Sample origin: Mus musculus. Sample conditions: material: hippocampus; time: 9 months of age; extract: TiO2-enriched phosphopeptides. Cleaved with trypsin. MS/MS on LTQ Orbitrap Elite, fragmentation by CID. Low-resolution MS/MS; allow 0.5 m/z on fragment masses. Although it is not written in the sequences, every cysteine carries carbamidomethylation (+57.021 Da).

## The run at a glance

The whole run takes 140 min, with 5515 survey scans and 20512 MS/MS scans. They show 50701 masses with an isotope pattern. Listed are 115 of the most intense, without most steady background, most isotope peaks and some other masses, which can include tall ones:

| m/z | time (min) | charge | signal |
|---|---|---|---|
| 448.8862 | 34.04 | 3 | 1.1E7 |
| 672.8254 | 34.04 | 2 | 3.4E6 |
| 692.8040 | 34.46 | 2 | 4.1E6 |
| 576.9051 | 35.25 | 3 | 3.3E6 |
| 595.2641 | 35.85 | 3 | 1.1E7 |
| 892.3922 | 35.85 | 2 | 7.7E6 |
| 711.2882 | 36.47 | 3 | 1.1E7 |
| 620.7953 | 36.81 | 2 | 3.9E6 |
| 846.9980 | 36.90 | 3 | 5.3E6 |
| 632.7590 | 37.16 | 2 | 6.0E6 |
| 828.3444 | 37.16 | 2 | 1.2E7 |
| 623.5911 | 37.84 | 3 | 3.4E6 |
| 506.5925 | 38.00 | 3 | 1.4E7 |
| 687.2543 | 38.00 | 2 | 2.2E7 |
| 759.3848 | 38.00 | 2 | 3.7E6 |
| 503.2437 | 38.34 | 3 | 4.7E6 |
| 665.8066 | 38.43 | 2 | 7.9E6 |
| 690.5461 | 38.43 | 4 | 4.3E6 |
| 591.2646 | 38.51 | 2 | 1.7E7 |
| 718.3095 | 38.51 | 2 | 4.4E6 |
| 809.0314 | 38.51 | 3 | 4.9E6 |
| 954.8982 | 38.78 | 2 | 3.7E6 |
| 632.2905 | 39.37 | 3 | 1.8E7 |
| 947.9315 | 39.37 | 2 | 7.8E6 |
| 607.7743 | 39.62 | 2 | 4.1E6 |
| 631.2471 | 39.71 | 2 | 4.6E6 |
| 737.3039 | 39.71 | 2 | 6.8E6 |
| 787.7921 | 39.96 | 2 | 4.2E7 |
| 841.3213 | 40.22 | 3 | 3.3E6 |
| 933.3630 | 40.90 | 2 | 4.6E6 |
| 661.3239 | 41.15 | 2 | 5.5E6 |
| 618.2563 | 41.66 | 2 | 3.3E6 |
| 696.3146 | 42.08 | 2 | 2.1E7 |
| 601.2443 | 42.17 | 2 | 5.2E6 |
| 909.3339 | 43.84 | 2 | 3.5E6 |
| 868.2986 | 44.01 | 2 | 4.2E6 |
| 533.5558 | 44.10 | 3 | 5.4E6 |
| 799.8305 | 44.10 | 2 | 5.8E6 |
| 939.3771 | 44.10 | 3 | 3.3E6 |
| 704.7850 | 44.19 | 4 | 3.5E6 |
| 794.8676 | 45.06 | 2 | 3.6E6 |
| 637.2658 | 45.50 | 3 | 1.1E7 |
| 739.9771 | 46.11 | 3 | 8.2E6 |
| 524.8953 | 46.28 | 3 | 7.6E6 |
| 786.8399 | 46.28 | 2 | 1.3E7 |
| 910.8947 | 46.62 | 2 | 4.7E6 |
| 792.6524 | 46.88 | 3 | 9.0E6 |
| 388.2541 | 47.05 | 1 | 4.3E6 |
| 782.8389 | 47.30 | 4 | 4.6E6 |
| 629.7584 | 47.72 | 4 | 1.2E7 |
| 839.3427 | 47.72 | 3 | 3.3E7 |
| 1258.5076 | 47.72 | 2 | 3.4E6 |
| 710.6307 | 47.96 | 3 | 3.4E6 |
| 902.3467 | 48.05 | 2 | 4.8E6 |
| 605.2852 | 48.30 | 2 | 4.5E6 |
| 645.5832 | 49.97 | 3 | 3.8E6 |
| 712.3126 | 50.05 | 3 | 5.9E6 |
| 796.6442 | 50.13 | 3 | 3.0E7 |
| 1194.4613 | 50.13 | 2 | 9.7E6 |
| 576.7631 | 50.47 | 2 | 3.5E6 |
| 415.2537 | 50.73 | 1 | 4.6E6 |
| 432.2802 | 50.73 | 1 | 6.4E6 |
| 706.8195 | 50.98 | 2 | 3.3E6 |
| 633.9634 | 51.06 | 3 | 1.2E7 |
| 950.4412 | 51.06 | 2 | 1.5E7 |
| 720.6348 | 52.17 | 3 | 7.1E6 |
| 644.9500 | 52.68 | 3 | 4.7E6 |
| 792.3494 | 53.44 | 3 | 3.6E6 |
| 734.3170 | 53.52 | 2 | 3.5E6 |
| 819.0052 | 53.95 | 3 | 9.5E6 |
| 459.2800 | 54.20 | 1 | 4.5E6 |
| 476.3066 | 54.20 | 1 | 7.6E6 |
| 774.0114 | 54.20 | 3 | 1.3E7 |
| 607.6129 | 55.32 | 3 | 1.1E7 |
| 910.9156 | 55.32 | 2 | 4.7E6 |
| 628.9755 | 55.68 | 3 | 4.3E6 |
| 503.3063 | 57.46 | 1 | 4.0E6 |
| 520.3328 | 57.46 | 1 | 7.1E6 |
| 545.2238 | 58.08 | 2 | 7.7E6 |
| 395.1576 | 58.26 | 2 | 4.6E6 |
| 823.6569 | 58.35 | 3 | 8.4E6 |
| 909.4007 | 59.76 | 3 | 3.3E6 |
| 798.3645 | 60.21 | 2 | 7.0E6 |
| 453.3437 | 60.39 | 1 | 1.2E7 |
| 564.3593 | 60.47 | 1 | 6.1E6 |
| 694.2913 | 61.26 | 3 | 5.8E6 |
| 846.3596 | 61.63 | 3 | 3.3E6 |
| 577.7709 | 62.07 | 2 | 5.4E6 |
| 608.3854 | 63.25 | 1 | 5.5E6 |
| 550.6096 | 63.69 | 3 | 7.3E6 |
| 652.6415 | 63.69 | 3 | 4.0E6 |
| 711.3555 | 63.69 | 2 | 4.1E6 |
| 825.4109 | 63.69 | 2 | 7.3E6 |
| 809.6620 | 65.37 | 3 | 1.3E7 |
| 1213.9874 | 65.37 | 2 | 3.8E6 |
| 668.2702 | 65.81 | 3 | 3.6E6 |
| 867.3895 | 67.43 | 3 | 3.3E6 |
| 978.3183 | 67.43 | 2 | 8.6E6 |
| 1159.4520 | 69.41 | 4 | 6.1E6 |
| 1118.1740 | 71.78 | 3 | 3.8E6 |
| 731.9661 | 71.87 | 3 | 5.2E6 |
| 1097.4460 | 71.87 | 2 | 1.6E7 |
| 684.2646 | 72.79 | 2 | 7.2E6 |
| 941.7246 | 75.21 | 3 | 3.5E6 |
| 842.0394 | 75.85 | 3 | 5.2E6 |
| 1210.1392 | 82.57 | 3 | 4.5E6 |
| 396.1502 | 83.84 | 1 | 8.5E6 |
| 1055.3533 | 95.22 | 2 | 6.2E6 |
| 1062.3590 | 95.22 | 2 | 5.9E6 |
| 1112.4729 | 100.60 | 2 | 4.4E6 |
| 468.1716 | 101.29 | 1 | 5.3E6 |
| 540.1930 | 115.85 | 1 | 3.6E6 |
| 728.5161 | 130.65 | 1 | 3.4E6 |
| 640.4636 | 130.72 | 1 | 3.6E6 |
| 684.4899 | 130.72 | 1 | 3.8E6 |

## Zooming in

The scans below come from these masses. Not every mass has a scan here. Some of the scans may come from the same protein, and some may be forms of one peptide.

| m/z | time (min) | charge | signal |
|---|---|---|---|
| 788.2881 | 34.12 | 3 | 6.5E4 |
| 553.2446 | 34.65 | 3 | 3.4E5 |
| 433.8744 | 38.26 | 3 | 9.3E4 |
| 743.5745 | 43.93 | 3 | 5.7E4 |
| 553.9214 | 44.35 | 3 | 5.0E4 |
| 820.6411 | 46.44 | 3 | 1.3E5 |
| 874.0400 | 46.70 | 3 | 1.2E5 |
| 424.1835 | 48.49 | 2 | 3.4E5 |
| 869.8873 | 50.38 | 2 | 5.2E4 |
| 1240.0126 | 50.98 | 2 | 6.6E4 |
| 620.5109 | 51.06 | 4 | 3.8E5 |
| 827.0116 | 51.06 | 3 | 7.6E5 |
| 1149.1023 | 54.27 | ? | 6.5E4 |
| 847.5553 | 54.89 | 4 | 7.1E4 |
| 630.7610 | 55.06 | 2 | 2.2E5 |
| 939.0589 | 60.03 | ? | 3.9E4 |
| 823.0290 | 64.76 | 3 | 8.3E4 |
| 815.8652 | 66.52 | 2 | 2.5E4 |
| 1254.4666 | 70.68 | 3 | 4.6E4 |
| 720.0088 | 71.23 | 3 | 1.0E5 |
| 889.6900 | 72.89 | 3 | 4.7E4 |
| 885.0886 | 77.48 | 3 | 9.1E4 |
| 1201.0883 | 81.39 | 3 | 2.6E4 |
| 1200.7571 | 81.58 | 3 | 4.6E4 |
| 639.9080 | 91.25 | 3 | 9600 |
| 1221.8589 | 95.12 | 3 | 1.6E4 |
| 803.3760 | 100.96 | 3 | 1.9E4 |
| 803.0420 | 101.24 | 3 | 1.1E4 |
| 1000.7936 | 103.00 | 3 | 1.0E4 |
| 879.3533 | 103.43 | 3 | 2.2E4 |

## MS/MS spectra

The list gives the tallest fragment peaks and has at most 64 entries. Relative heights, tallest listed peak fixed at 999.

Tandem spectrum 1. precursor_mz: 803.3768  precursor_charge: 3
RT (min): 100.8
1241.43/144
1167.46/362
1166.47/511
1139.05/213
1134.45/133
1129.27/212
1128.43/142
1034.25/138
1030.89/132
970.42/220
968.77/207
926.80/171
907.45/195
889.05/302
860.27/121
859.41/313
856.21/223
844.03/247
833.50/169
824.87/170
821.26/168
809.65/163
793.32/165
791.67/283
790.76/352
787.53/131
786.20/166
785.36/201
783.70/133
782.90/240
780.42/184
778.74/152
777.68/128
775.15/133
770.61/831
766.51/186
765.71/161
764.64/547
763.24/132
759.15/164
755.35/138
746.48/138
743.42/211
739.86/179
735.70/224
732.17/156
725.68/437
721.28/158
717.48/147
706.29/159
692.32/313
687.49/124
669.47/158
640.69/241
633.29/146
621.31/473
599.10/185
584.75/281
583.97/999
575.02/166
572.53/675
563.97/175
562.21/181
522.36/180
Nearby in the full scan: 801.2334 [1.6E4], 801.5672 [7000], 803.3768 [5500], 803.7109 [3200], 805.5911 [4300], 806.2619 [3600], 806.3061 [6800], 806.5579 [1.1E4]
Top candidate: S[Phospho]PPYTAFLGNLPYDVTEDSIK isolated at M+1
Est. probability: 0.80
Competing matches: SPPYT[Phospho]AFLGNLPYDVTEDSIK isolated at M+1 (0.05)
Localization is not certain.
Source protein: Eukaryotic translation initiation factor 4B (Eif4b, Q8BGD9)
Assigned peaks (top candidate): 583.97: y10++, 770.61: precursor-H3PO4+++, 572.53: b11-H3PO4++, 1166.47: y10, 621.31: b11++, 725.68: y13++, 1167.46: y10 M+1, 692.32: y6, 859.41: b8-H3PO4, 856.21: y15++, 809.65: b15-H3PO4++, 1241.43: b11, 1128.43: b10, 1030.89: b18++, 860.27: b8-H3PO4 M+1

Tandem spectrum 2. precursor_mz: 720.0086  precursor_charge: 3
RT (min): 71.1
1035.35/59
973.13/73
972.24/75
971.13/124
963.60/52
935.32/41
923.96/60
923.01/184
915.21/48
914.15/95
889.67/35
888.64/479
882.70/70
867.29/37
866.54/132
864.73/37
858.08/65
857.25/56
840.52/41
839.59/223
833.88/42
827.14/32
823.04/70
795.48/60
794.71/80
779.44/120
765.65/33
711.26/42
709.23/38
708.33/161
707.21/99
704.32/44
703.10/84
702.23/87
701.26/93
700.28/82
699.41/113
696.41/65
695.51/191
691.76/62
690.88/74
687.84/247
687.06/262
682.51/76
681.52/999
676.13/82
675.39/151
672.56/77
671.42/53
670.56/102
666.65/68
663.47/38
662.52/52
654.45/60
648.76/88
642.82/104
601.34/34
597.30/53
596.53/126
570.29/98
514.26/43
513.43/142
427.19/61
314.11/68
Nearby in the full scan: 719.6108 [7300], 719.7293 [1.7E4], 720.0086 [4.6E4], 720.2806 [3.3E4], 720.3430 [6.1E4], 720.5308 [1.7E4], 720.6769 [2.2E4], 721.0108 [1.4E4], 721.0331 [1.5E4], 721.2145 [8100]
Top candidate: TLVLSSS[Phospho]PTS[Phospho]PTQEPLAAAK
Est. probability: 0.75
Competing matches: TLVLSSS[Phospho]PT[Phospho]SPTQEPLAAAK (0.10); TLVLSSSPT[Phospho]S[Phospho]PTQEPLAAAK (0.05)
Localization is not certain.
Source protein: Rab-3A-interacting protein (Rab3ip, Q68EF0)
Assigned peaks (top candidate): 681.52: b13-H3PO4++, 923.01: y17++, 513.43: y10++, 866.54: y16++, 971.13: b18++, 779.44: y14++, 699.41: y7, 570.29: y6, 914.15: y17-H2O++, 794.71: b15-H3PO4++ or b14++, 823.04: y15++, 314.11: b3, 427.19: b4, 601.34: b6

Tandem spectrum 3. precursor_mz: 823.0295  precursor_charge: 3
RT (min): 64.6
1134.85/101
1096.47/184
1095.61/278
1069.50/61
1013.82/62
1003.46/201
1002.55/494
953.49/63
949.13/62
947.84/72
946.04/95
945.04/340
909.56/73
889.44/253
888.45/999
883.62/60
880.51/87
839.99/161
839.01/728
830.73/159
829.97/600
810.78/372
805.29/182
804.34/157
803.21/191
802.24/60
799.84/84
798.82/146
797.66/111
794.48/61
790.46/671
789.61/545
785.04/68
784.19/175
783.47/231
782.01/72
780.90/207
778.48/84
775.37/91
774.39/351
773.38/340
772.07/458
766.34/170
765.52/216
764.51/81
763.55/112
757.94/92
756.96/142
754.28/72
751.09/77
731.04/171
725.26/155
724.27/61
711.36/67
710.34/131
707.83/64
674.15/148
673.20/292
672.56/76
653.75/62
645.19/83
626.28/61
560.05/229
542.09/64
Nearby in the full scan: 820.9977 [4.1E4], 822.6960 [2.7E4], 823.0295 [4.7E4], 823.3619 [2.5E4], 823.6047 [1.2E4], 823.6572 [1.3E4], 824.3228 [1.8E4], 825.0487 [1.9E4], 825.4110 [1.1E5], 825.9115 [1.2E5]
Top candidate: EFGEDLVEQNSSYVQDS[Phospho]PSKK isolated at M+1
Est. probability: 0.70
Competing matches: EFGEDLVEQNSSYVQDSPS[Phospho]KK isolated at M+1 (0.15)
Localization is not certain.
Source protein: mRNA cap guanine-N(7) methyltransferase (Rnmt, Q9D0L8)
Assigned peaks (top candidate): 888.45: y15++, 839.01: y14++, 1002.55: y17++, 774.39: y13++, 945.04: y16++, 673.20: b6-H2O, 1095.61: y19++, 674.15: b6-H2O M+1, 710.34: y12++, 953.49: y17-H3PO4++, 626.28: y5, 724.27: y6-NH3

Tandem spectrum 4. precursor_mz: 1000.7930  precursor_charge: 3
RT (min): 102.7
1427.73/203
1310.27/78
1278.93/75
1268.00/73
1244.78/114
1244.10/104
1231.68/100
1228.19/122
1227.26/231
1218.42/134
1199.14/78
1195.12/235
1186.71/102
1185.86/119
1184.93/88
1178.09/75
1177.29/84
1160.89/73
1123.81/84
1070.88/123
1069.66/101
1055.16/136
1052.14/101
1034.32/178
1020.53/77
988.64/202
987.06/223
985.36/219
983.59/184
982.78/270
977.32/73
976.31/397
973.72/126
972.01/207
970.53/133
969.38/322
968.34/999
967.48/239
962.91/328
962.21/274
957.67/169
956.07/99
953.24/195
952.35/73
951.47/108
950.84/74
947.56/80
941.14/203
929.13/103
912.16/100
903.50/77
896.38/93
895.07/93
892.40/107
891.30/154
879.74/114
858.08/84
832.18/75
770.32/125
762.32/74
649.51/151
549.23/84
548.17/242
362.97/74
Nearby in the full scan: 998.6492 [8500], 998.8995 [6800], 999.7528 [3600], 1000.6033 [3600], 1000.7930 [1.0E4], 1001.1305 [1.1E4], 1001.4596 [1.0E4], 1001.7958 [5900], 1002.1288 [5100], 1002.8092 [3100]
Top candidate: DSELS[Phospho]PPTSAPSLVSFDDLAELTGQDTK
Est. probability: 0.65
Competing matches: DS[Phospho]ELSPPTSAPSLVSFDDLAELTGQDTK (0.15)
Localization is not certain.
Source protein: TNFAIP3-interacting protein 1 (Tnip1, Q9WUU8), if the peptide is right
Assigned peaks (top candidate): 968.34: precursor-H3PO4+++, 976.31: b9-H2O, 962.91: b18++, 962.21: y9, 548.17: y5, 967.48: b10-H3PO4, 1195.12: y23++, 1227.26: b23++, 1427.73: b27++, 891.30: y8, 770.32: y14++, 1070.88: b21-H3PO4++, 892.40: y8 M+1, 896.38: b9-H3PO4, 549.23: y5 M+1, 1278.93: y24++, 362.97: y3, 762.32: y7, 977.32: b9-H2O M+1

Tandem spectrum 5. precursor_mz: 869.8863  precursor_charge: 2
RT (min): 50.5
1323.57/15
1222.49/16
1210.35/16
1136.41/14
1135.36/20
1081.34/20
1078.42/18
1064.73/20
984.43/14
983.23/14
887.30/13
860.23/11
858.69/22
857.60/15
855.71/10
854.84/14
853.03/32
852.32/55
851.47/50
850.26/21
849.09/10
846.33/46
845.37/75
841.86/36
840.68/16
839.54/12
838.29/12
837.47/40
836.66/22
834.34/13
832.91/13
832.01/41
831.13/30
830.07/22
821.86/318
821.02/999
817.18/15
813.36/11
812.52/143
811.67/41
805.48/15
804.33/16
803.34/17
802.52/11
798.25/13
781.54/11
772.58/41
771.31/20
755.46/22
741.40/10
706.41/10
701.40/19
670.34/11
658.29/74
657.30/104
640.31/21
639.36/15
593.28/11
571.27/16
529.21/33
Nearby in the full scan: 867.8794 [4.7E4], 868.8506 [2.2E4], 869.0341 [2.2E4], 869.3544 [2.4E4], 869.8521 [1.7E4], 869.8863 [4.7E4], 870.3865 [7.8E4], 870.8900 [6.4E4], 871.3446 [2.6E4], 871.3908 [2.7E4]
Top candidate: LERGDVS[Phospho]EDEPSLGR
Est. probability: 0.99
Source protein: mRNA cap guanine-N(7) methyltransferase (Rnmt, Q9D0L8)
Assigned peaks: 821.02: precursor-H3PO4++, 837.47: b7, 529.21: y5, 755.46: y7-H2O, 640.31: y6-H2O, 838.29: b7 M+1

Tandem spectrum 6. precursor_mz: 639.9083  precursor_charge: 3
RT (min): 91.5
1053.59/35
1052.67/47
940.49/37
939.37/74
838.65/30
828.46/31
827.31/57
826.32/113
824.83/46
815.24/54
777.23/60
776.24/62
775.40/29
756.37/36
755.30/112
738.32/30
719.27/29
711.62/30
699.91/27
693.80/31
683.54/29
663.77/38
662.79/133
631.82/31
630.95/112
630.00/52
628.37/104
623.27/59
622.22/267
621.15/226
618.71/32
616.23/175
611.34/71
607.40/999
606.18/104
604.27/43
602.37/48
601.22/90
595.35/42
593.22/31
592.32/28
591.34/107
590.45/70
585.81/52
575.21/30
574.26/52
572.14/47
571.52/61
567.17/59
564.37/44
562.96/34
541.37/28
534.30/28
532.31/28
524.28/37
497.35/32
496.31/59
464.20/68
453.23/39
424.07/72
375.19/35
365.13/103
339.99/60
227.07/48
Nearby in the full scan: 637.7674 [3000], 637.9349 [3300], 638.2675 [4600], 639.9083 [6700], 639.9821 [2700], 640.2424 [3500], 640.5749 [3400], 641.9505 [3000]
Top candidate: ATDEDMQS[Phospho]LAS[Phospho]LMSMK
Est. probability: 0.90
Source protein: EH domain-binding protein 1 (Ehbp1, Q69ZW3)
Assigned peaks: 607.40: precursor-H3PO4+++, 662.79: b12-H3PO4++, 591.34: y5-H2O, 628.37: y10++, 606.18: b11-H3PO4++, 365.13: y3, 776.24: y6, 496.31: y4, 564.37: y9++, 693.80: y11++

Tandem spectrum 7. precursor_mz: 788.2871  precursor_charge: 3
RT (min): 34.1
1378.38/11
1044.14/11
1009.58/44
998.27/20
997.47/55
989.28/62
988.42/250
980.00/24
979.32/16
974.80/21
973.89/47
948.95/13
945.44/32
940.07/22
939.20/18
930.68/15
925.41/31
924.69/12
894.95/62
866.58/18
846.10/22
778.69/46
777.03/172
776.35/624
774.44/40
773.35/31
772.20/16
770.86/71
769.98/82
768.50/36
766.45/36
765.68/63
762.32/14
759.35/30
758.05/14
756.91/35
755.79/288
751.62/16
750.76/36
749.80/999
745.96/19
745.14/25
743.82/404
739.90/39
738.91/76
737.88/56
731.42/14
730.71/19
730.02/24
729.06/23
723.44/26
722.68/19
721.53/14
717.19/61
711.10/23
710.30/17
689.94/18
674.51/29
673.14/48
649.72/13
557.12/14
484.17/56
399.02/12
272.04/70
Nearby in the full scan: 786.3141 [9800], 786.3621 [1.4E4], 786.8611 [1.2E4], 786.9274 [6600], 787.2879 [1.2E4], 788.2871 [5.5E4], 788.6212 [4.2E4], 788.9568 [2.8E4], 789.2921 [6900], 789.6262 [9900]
Top candidate: ESEAGTGSS[Phospho]EHEDGEREGS[Phospho]PR
Est. probability: 0.60
Competing matches: ESEAGTGS[Phospho]SEHEDGEREGS[Phospho]PR (0.40)
Localization is not certain.
Source protein: DmX-like protein 2 (Dmxl2, Q8BPN8)
Assigned peaks (top candidate): 755.79: precursor-H3PO4+++, 272.04: y2, 894.95: y15++, 484.17: y8++, 997.47: b19-H3PO4++, 973.89: y17++, 1009.58: y18++, 945.44: y16++, 846.10: y15-H3PO4++

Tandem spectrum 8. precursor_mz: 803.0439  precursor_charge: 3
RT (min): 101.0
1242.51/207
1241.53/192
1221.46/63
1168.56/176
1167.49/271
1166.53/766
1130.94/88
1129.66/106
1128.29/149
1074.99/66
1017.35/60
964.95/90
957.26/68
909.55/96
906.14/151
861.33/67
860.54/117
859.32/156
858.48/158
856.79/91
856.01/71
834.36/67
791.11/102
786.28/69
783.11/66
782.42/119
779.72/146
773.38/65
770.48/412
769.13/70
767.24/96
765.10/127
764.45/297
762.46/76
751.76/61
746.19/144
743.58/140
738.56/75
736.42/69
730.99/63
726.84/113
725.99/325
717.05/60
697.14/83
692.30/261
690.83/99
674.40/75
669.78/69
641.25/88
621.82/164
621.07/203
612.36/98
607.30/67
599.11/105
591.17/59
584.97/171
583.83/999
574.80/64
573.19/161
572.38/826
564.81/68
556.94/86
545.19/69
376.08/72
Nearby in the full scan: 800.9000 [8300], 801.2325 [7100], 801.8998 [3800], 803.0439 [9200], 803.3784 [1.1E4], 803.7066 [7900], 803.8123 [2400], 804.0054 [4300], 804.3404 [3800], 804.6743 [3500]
Top candidate: S[Phospho]PPYTAFLGNLPYDVTEDSIK
Est. probability: 0.80
Competing matches: SPPYT[Phospho]AFLGNLPYDVTEDSIK (0.05)
Localization is not certain.
Source protein: Eukaryotic translation initiation factor 4B (Eif4b, Q8BGD9)
Assigned peaks (top candidate): 583.83: y10++, 572.38: b11-H3PO4++, 1166.53: y10, 770.48: precursor-H3PO4+++, 725.99: y13++, 1167.49: y10 M+1, 692.30: y6, 621.07: b12-H3PO4++ or b11++, 1241.53: b11, 858.48: b15++, 1128.29: b10, 782.42: y14++, 612.36: b11-H2O++, 1130.94: b20++, 697.14: b6, 856.01: y15++, 669.78: b12++, 957.26: b8, 564.81: b10++, 574.80: y10-H2O++, 591.17: y5

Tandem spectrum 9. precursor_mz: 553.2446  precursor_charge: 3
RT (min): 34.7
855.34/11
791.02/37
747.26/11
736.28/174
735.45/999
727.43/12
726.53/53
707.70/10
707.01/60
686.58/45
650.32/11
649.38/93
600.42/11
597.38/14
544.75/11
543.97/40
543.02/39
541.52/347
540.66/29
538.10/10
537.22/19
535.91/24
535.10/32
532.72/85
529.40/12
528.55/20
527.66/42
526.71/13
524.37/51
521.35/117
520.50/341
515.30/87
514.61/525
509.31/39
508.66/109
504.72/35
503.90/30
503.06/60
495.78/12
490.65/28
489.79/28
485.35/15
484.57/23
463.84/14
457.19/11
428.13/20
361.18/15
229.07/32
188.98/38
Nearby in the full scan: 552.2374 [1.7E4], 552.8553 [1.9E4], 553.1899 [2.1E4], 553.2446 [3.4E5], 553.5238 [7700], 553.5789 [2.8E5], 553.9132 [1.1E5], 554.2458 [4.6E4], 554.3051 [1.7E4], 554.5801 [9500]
Top candidate: STGDSQNLGSSS[Phospho]PGRK
Est. probability: 0.50
Competing matches: STGDSQNLGS[Phospho]SSPGRK (0.25); STGDSQNLGSS[Phospho]SPGRK (0.25)
Localization is not certain.
Source protein: Growth arrest-specific protein 7 (Gas7, Q60780)
Assigned peaks (top candidate): 735.45: y14++, 541.52: y10++, 520.50: precursor-H3PO4+++, 508.66: b11-H2O++, 649.38: y12++, 532.72: y10-H2O++, 707.01: y13++, 524.37: y15+++, 686.58: y14-H3PO4++, 188.98: b2

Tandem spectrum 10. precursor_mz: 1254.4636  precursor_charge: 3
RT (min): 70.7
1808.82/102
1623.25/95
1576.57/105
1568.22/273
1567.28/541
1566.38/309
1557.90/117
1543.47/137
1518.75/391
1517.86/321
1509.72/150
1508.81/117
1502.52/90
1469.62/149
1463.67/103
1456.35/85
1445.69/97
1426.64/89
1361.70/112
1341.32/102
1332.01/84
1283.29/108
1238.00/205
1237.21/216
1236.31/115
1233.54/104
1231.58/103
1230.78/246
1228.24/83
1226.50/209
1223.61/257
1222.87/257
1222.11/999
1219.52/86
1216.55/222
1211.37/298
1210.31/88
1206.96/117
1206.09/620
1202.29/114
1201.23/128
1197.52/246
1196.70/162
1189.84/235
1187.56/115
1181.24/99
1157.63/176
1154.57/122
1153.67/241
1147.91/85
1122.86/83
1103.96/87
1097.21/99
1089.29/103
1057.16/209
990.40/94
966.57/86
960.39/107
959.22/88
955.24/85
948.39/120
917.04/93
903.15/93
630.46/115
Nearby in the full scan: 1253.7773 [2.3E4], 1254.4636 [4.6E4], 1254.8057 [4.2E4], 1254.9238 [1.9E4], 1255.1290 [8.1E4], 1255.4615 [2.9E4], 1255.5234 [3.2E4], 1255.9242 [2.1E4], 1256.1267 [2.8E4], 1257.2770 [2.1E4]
Top candidate: MAGQEIPEEGREVEEFSEEEDADDS[Phospho]DDS[Phospho]EAEK
Est. probability: 0.85
Source protein: WW domain-binding protein 11 (Wbp11, Q923D5)
Assigned peaks: 1222.11: precursor-H3PO4+++, 1517.86: y25++ or y26-H3PO4++, 1566.38: y26++, 1153.67: b20++, 630.46: b6, 1361.70: b24++, 960.39: b17++, 1233.54: y21-H3PO4++, 1089.29: b19++, 1341.32: y11, 1623.25: y27++, 990.40: y17-H3PO4++, 1502.52: b26++, 1426.64: b13, 1103.96: y18++, 1456.35: y12

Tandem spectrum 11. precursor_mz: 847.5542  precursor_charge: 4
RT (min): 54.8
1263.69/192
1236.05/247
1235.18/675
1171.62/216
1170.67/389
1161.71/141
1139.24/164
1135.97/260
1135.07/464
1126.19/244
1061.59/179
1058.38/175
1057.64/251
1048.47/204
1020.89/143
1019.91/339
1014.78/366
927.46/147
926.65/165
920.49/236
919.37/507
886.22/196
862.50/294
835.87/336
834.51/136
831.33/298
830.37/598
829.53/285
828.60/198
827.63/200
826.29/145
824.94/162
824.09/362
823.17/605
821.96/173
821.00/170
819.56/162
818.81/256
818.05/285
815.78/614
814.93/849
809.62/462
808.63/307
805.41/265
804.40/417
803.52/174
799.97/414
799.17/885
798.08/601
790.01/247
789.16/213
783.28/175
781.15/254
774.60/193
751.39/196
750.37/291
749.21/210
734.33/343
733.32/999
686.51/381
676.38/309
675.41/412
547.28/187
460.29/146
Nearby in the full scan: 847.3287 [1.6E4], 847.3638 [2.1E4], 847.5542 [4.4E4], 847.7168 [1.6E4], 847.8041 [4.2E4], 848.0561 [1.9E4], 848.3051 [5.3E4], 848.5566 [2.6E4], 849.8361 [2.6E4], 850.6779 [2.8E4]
Top candidate: EGS[Phospho]S[Phospho]EKDEGEQEEEEGETEAEGEGEEAEAK
Est. probability: 0.75
Competing matches: EGSS[Phospho]EKDEGEQEEEEGET[Phospho]EAEGEGEEAEAK (0.05); EGS[Phospho]SEKDEGEQEEEEGET[Phospho]EAEGEGEEAEAK (0.05)
Localization is not certain.
Source protein: Neurofilament medium polypeptide (Nefm, P08553)
Assigned peaks (top candidate): 733.32: y7, 1235.18: b21++, 823.17: precursor-H3PO4++++, 798.08: b13++, 919.37: y9, 1135.07: b19++, 675.41: y13++, 1170.67: b20++, 734.33: y7 M+1, 1019.91: b17++, 862.50: y8, 920.49: y9 M+1, 1048.47: y10, 1263.69: b22++, 547.28: y5, 460.29: y9++

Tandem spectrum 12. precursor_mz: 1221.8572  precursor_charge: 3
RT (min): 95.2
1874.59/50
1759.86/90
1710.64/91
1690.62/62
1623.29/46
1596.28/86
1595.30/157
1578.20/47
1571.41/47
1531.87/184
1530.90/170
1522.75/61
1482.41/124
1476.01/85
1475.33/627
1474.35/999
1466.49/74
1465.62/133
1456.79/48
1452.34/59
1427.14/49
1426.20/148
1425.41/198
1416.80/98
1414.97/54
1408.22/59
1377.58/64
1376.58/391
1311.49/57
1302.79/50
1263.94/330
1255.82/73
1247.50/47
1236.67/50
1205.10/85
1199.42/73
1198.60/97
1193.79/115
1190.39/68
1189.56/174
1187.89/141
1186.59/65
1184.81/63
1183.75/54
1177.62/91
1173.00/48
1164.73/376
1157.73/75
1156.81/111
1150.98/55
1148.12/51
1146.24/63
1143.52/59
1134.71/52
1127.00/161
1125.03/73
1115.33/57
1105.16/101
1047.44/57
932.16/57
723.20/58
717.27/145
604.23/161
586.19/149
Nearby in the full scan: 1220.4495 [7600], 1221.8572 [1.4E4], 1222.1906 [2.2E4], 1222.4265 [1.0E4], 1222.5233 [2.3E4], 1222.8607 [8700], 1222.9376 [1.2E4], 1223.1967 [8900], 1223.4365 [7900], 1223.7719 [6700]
Top candidate: [Acetyl]-MITSELPVLQDSTNETTAHS[Phospho]DAGS[Phospho]ELEETEVK
Est. probability: 0.35
Competing matches: [Acetyl]-MITSELPVLQDSTNETT[Phospho]AHSDAGS[Phospho]ELEETEVK (0.10); [Acetyl]-MITSELPVLQDS[Phospho]TNETTAHSDAGS[Phospho]ELEETEVK (0.10); [Acetyl]-MITSELPVLQDSTNET[Phospho]TAHSDAGS[Phospho]ELEETEVK (0.05)
Localization is not certain.
Source protein: Cohesin subunit SA-1 (Stag1, Q9D3E6), if the peptide is right
Assigned peaks (top candidate): 1474.35: y26++, 1425.41: y26-H3PO4++ or y25++, 1530.90: y27++, 604.23: b5, 1595.30: y28++, 586.19: b5-H2O, 717.27: b6, 1187.89: b21-H2O++, 1416.80: b26-H3PO4++ or y25-H2O++, 1710.64: b31-H3PO4++, 1255.82: y22++, 1690.62: y14, 1143.52: y9, 932.16: y16++, 1183.75: b22-H3PO4++, 1148.12: b21-H3PO4++, 1456.79: b26-H2O++

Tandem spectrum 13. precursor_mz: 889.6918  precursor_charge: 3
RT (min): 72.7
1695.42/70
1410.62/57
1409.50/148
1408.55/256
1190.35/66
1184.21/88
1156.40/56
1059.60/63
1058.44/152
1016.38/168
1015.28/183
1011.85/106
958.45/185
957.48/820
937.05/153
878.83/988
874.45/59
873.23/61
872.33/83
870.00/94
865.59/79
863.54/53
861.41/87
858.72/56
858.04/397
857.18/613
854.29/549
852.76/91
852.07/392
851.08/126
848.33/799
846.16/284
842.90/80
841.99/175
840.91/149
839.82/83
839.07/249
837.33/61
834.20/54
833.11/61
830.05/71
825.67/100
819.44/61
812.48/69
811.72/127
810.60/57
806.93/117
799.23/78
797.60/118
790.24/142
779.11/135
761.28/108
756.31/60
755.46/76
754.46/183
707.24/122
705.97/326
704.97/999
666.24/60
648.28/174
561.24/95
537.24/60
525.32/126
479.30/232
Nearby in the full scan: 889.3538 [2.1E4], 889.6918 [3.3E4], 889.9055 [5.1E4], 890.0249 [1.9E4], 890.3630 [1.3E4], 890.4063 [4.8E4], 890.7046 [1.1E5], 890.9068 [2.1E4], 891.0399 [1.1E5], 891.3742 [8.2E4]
Top candidate: unknown

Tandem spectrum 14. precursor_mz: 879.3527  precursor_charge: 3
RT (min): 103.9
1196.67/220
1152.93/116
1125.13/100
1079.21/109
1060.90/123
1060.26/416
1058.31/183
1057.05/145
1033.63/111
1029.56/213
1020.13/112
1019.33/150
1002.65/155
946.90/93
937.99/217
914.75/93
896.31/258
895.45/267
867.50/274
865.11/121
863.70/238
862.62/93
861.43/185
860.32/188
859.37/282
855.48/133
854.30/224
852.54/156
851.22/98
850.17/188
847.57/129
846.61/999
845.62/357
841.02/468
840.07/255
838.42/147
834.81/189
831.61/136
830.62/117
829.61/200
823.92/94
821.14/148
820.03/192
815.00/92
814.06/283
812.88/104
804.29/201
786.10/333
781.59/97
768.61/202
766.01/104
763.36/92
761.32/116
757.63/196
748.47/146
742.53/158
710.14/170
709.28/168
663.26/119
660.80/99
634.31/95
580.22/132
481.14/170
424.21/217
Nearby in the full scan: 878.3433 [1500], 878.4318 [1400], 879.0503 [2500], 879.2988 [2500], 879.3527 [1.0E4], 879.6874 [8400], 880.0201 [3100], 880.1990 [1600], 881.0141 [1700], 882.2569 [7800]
Top candidate: S[Phospho]SEDSSDTSSEDEEDAKRPQMPK isolated at M+1
Est. probability: 0.10
Competing matches: SSEDSSDTS[Phospho]SEDEEDAKRPQMPK isolated at M+1 (0.10); SSEDS[Phospho]SDTSSEDEEDAKRPQMPK isolated at M+1 (0.05); SS[Phospho]EDSSDTSSEDEEDAKRPQMPK isolated at M+1 (0.05)
Localization is not certain.
Source protein: Treacle protein (Tcof1, O08784), if the peptide is right
Assigned peaks (top candidate): 846.61: precursor-H3PO4+++, 841.02: b15++, 867.50: y7-NH3 or b16-H2O++, 1196.67: b21++, 481.14: b4-H2O

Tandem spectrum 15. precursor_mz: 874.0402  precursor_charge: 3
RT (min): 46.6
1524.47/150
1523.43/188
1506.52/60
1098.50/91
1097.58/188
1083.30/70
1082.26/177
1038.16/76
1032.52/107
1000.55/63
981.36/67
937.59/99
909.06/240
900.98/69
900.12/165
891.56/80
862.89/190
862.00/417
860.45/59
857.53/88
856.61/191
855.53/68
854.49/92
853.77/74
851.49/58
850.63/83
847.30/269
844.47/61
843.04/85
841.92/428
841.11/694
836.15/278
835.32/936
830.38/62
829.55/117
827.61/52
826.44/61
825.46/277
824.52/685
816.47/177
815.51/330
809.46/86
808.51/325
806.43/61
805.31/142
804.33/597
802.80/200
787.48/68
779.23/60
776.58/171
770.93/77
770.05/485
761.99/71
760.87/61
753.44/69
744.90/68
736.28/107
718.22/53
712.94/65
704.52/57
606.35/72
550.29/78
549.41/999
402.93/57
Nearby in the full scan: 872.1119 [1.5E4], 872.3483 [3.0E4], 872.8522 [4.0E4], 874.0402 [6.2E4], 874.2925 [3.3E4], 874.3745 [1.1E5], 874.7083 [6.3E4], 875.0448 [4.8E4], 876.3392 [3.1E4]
Top candidate: QENSSNSS[Phospho]PAPETNPPVPSDGTEAK
Est. probability: 0.35
Competing matches: QENSS[Phospho]NSSPAPETNPPVPSDGTEAK (0.25); QENSSNS[Phospho]SPAPETNPPVPSDGTEAK (0.15); QENS[Phospho]SNSSPAPETNPPVPSDGTEAK (0.15)
Localization is not certain.
Source protein: B-cell CLL/lymphoma 7 protein family member A (Bcl7a, Q9CXE2)
Assigned peaks (top candidate): 549.41: y11++, 841.11: precursor-H3PO4+++, 804.33: y8, 770.05: y15++, 909.06: b17++, 1523.43: b14, 1097.58: y11, 1082.26: b10, 900.12: b17-H2O++, 1524.47: b14 M+1, 1032.52: y21-H3PO4++, 937.59: y18++, 1098.50: y11 M+1, 853.77: y17++, 1083.30: b10 M+1, 753.44: b14-H2O++, 1000.55: y10, 760.87: y15-H2O++, 1506.52: b14-NH3

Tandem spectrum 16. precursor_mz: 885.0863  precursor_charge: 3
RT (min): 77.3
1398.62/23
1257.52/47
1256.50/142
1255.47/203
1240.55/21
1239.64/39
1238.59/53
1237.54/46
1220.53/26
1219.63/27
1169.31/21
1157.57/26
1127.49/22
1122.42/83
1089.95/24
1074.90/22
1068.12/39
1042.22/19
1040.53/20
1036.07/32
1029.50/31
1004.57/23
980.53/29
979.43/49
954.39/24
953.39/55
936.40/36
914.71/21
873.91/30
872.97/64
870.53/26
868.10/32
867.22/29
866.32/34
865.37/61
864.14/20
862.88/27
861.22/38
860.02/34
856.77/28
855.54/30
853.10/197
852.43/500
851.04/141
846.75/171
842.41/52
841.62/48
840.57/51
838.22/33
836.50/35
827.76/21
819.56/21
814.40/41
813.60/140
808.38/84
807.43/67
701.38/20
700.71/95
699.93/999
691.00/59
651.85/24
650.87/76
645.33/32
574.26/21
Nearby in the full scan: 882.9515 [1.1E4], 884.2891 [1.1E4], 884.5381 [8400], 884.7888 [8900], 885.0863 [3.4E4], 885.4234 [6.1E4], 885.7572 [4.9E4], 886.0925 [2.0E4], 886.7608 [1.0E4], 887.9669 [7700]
Top candidate: ILLENLGEASSQPS[Phospho]PTQYAQEAAR
Est. probability: 0.90
Source protein: Intermembrane lipid transfer protein VPS13C (Vps13c, Q8BX70)
Assigned peaks: 699.93: y12++, 852.43: precursor-H3PO4+++, 1255.47: b12, 1256.50: b12 M+1, 851.04: y15++, 808.38: y7, 807.43: y14++, 865.37: b8-NH3, 953.39: b9, 979.43: y18++, 866.32: b8-NH3 M+1, 645.33: y6, 1036.07: y19++, 1157.57: y21++, 954.39: b9 M+1, 1398.62: y12, 1127.49: b11, 574.26: y5, 1040.53: b10

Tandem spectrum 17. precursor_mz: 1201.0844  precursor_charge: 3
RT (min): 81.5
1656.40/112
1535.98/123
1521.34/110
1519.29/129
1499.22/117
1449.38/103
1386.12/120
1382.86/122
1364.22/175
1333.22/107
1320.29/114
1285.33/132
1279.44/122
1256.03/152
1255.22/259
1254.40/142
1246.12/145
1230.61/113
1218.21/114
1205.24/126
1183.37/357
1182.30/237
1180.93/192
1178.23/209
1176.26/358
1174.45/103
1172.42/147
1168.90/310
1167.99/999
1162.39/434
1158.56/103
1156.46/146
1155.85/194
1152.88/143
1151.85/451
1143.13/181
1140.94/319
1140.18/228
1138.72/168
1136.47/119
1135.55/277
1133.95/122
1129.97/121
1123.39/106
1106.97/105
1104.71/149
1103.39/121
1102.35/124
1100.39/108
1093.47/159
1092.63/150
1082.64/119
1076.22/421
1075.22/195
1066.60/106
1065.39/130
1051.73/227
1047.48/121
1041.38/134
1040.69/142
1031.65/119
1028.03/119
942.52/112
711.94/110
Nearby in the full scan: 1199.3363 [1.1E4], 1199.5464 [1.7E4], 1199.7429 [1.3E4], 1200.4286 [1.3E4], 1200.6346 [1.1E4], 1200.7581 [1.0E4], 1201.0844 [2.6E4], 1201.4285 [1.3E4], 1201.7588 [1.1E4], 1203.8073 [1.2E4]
Top candidate: S[Phospho]DDTSDEDFVEEAGEEDGGSDGMGGDGS[Phospho]EFLQR isolated at M+2
Est. probability: 0.40
Competing matches: SDDTS[Phospho]DEDFVEEAGEEDGGSDGMGGDGS[Phospho]EFLQR isolated at M+2 (0.30); SDDT[Phospho]SDEDFVEEAGEEDGGSDGMGGDGS[Phospho]EFLQR isolated at M+2 (0.10)
Localization is not certain.
Source protein: Protein HEXIM1 (Hexim1, Q8R409), if the peptide is right
Assigned peaks (top candidate): 1167.99: precursor-H3PO4+++, 1162.39: b22++, 1076.22: y21++ or b20++, 1093.47: b10-H3PO4, 1254.40: y24++, 1040.69: y20++, 1519.29: b29++, 1205.24: y23++, 1133.95: b21++, 1047.48: y10-H3PO4, 1320.29: b11, 1449.38: b12

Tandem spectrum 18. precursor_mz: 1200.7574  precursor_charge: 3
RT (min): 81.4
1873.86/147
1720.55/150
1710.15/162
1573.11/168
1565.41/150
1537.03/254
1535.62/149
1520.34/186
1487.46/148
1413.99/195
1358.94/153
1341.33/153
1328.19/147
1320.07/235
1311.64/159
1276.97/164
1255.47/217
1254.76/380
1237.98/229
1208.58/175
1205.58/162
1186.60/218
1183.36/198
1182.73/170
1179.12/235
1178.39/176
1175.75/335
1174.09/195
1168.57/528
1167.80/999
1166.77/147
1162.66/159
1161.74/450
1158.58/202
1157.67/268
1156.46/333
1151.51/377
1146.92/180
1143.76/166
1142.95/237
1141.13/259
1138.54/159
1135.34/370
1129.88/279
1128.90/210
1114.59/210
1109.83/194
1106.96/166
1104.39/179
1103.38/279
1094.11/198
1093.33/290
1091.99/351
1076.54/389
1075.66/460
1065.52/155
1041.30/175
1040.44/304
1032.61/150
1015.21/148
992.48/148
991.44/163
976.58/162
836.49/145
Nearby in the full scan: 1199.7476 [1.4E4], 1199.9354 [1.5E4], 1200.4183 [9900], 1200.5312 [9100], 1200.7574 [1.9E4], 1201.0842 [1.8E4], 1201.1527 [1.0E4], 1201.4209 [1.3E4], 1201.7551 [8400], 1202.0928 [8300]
Top candidate: S[Phospho]DDTSDEDFVEEAGEEDGGSDGMGGDGS[Phospho]EFLQR isolated at M+1
Est. probability: 0.20
Competing matches: S[Phospho]DDTSDEDFVEEAGEEDGGS[Phospho]DGMGGDGSEFLQR isolated at M+1 (0.20); SDDTS[Phospho]DEDFVEEAGEEDGGS[Phospho]DGMGGDGSEFLQR isolated at M+1 (0.15); SDDTS[Phospho]DEDFVEEAGEEDGGSDGMGGDGS[Phospho]EFLQR isolated at M+1 (0.10)
Localization is not certain.
Source protein: Protein HEXIM1 (Hexim1, Q8R409), if the peptide is right
Assigned peaks (top candidate): 1167.80: precursor-H3PO4+++, 1075.66: y21++, 1254.76: y24++, 1040.44: y20++, 1093.33: b10-H3PO4, 1179.12: b23-H3PO4++, 1520.34: b13, 991.44: y20-H3PO4++, 1535.62: y14, 1328.19: y25++

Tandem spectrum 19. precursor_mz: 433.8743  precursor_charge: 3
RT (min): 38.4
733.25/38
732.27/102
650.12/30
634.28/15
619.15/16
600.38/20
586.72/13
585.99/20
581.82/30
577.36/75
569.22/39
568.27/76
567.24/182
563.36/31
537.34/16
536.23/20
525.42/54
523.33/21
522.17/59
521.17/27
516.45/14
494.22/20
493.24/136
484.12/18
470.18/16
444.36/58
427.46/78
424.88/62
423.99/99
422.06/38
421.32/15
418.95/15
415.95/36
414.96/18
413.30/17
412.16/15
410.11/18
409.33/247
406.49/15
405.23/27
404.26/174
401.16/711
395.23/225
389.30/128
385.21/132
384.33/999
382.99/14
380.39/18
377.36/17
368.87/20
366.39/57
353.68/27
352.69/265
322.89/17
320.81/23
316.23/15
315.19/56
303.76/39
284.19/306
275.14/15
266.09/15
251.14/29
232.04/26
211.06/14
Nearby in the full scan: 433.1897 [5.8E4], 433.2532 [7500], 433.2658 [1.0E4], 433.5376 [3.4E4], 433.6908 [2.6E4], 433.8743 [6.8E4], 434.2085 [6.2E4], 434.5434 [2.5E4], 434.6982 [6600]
Top candidate: HLLETHSS[Phospho]PAK
Est. probability: 0.85
Competing matches: HLLETHS[Phospho]SPAK (0.10)
Localization is not certain.
Source protein: Aftiphilin (Aftph, Q80WT5)
Assigned peaks (top candidate): 384.33: y4-H3PO4, 401.16: precursor-H3PO4+++, 352.69: b10-H3PO4+++, 395.23: y7-H2O++, 404.26: y7++, 493.24: b4 or b8++, 385.21: y4-H3PO4 M+1, 577.36: b10++, 444.36: b8-H3PO4++, 366.39: b6++, 315.19: y3, 525.42: y9++, 581.82: y10++, 251.14: b2

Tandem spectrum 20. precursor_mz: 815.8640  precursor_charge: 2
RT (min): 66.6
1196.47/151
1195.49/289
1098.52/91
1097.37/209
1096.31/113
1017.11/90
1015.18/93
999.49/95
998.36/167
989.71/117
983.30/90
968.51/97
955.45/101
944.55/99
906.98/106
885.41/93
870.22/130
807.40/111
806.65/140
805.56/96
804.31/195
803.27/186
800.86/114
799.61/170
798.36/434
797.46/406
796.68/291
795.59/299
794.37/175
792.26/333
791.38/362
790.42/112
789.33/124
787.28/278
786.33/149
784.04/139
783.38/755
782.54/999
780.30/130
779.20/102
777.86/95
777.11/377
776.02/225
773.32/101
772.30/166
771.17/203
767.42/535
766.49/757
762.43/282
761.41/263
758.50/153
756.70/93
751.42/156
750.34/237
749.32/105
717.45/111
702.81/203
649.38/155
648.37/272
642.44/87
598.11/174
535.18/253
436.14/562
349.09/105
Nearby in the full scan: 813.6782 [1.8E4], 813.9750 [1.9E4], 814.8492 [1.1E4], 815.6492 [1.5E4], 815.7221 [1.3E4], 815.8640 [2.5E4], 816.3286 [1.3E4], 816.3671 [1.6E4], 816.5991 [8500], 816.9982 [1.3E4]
Top candidate: S[Phospho]ESEEEVLLVSSSR
Est. probability: 0.85
Competing matches: SES[Phospho]EEEVLLVSSSR (0.15)
Localization is not certain.
Source protein: Diphosphoinositol polyphosphate phosphohydrolase 1 (Nudt3, Q9JI46)
Assigned peaks (top candidate): 766.49: precursor-H3PO4++, 436.14: y4, 1195.49: b10, 648.37: y6, 761.41: y7, 535.18: y5, 771.17: b6, 998.36: b9-H3PO4, 1196.47: b10 M+1, 870.22: b7, 1096.31: b9, 349.09: y3, 999.49: b9-H3PO4 M+1, 885.41: b8-H3PO4, 983.30: b8

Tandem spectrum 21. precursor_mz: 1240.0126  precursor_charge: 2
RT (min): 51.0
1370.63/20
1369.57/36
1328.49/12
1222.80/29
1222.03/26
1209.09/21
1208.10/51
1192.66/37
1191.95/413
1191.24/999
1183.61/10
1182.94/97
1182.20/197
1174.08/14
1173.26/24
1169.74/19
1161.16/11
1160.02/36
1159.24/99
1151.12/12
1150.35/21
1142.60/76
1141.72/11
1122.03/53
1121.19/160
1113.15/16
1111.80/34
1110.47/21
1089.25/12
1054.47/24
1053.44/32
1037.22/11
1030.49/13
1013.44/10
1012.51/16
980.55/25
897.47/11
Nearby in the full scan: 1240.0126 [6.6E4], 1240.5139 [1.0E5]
Top candidate: AS[Phospho]PALGSGHHDGSGDSLEM[Oxidation]SSLDR
Est. probability: 0.85
Source protein: Mitochondrial import receptor subunit TOM70 (Tomm70, Q9CZW5)
Assigned peaks: 1191.24: precursor-H3PO4++, 1121.19: y22++, 1369.57: y13, 1053.44: y9, 980.55: y19++, 1054.47: y9 M+1, 1110.47: b11, 1370.63: y13 M+1, 1012.51: b11-H3PO4, 1328.49: b15-H3PO4, 897.47: b10-H3PO4, 1013.44: b11-H3PO4 M+1

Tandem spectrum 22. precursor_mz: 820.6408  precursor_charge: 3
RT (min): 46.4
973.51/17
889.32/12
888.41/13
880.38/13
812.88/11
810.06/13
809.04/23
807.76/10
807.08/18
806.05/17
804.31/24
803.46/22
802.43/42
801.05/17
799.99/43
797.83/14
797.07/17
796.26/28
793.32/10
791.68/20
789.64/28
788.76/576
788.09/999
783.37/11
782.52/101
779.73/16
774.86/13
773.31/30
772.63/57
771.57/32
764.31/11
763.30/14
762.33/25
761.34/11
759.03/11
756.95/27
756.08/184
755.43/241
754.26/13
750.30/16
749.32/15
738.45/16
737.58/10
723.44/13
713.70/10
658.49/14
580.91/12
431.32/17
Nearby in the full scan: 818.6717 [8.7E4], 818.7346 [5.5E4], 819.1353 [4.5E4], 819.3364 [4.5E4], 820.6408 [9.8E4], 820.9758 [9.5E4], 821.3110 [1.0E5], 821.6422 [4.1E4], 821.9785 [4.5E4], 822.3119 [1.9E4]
Top candidate: RIACEEEFS[Phospho]DS[Phospho]DEEGEGGRK
Est. probability: 0.90
Source protein: Histone deacetylase 1 (Hdac1, O09106)
Assigned peaks: 788.09: precursor-H3PO4+++, 802.43: y14-H3PO4++

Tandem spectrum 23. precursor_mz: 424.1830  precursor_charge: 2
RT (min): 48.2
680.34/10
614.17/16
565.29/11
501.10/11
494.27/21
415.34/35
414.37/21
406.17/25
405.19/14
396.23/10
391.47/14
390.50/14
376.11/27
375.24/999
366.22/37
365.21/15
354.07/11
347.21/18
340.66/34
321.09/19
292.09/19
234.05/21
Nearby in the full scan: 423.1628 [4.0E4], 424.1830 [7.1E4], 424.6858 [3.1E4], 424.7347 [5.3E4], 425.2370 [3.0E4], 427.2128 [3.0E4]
Top candidate: S[Phospho]DAFLSK
Est. probability: 0.99
Source protein: DmX-like protein 2 (Dmxl2, Q8BPN8)
Assigned peaks: 375.24: precursor-H3PO4++, 415.34: precursor-H2O++, 340.66: y6++, 494.27: y4, 234.05: y2, 347.21: y3, 614.17: b5, 501.10: b4

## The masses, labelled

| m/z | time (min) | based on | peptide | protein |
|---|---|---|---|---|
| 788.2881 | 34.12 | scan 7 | ESEAGTGSS[Phospho]EHEDGEREGS[Phospho]PR (site uncertain) | Dmxl2 |
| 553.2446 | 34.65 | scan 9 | STGDSQNLGSSS[Phospho]PGRK (site uncertain) | Gas7 |
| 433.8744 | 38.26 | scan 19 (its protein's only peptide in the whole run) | HLLETHSS[Phospho]PAK (site uncertain) | Aftph (rests on one peptide) |
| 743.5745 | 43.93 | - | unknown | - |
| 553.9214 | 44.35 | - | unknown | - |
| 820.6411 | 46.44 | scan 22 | RIACEEEFS[Phospho]DS[Phospho]DEEGEGGRK | Hdac1 |
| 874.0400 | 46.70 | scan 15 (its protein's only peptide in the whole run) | QENSSNSS[Phospho]PAPETNPPVPSDGTEAK (site uncertain) | Bcl7a (rests on one peptide) |
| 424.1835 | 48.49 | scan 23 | S[Phospho]DAFLSK | Dmxl2 |
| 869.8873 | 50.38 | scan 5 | LERGDVS[Phospho]EDEPSLGR | Rnmt |
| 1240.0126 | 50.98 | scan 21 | AS[Phospho]PALGSGHHDGSGDSLEM[Oxidation]SSLDR | Tomm70 |
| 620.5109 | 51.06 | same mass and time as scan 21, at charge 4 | AS[Phospho]PALGSGHHDGSGDSLEM[Oxidation]SSLDR | Tomm70 |
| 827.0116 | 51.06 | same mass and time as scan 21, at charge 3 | AS[Phospho]PALGSGHHDGSGDSLEM[Oxidation]SSLDR | Tomm70 |
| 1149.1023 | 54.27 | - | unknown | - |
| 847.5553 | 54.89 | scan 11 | EGS[Phospho]S[Phospho]EKDEGEQEEEEGETEAEGEGEEAEAK (site uncertain) | Nefm |
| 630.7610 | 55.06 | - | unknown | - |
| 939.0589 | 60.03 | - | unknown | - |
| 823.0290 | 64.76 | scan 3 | EFGEDLVEQNSSYVQDS[Phospho]PSKK isolated at M+1 (site uncertain) | Rnmt |
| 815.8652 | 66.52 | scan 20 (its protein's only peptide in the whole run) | S[Phospho]ESEEEVLLVSSSR (site uncertain) | Nudt3 (rests on one peptide) |
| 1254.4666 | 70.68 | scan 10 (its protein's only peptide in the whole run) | MAGQEIPEEGREVEEFSEEEDADDS[Phospho]DDS[Phospho]EAEK | Wbp11 (rests on one peptide) |
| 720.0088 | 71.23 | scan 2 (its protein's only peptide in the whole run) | TLVLSSS[Phospho]PTS[Phospho]PTQEPLAAAK (site uncertain) | Rab3ip (rests on one peptide) |
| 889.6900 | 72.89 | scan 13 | unknown | - |
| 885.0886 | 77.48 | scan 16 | ILLENLGEASSQPS[Phospho]PTQYAQEAAR | Vps13c |
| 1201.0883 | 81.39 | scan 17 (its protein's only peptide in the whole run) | S[Phospho]DDTSDEDFVEEAGEEDGGSDGMGGDGS[Phospho]EFLQR isolated at M+2 (only a guess) | Hexim1, if the peptide is right (rests on one peptide) |
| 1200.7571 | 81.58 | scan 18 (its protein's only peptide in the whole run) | S[Phospho]DDTSDEDFVEEAGEEDGGSDGMGGDGS[Phospho]EFLQR isolated at M+1 (only a guess) | Hexim1, if the peptide is right (rests on one peptide) |
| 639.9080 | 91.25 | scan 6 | ATDEDMQS[Phospho]LAS[Phospho]LMSMK | Ehbp1 |
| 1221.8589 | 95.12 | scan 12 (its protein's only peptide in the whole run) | [Acetyl]-MITSELPVLQDSTNETTAHS[Phospho]DAGS[Phospho]ELEETEVK (only a guess) | Stag1, if the peptide is right (rests on one peptide) |
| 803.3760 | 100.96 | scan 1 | S[Phospho]PPYTAFLGNLPYDVTEDSIK isolated at M+1 (site uncertain) | Eif4b |
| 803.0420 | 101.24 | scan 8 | S[Phospho]PPYTAFLGNLPYDVTEDSIK (site uncertain) | Eif4b |
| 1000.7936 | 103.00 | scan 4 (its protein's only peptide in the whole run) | DSELS[Phospho]PPTSAPSLVSFDDLAELTGQDTK (uncertain) | Tnip1, if the peptide is right (rests on one peptide) |
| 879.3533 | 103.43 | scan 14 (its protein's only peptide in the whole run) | S[Phospho]SEDSSDTSSEDEEDAKRPQMPK isolated at M+1 (only a guess) | Tcof1, if the peptide is right (rests on one peptide) |

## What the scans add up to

- Scans 3 and 5: 2 peptides of mRNA cap guanine-N(7) methyltransferase (Rnmt, Q9D0L8). These scans cover residues 48-68 and 94-108 of its 465 residues.
- Scans 7 and 23: 2 peptides of DmX-like protein 2 (Dmxl2, Q8BPN8). These scans cover residues 455-475 and 1152-1158 of its 3032 residues.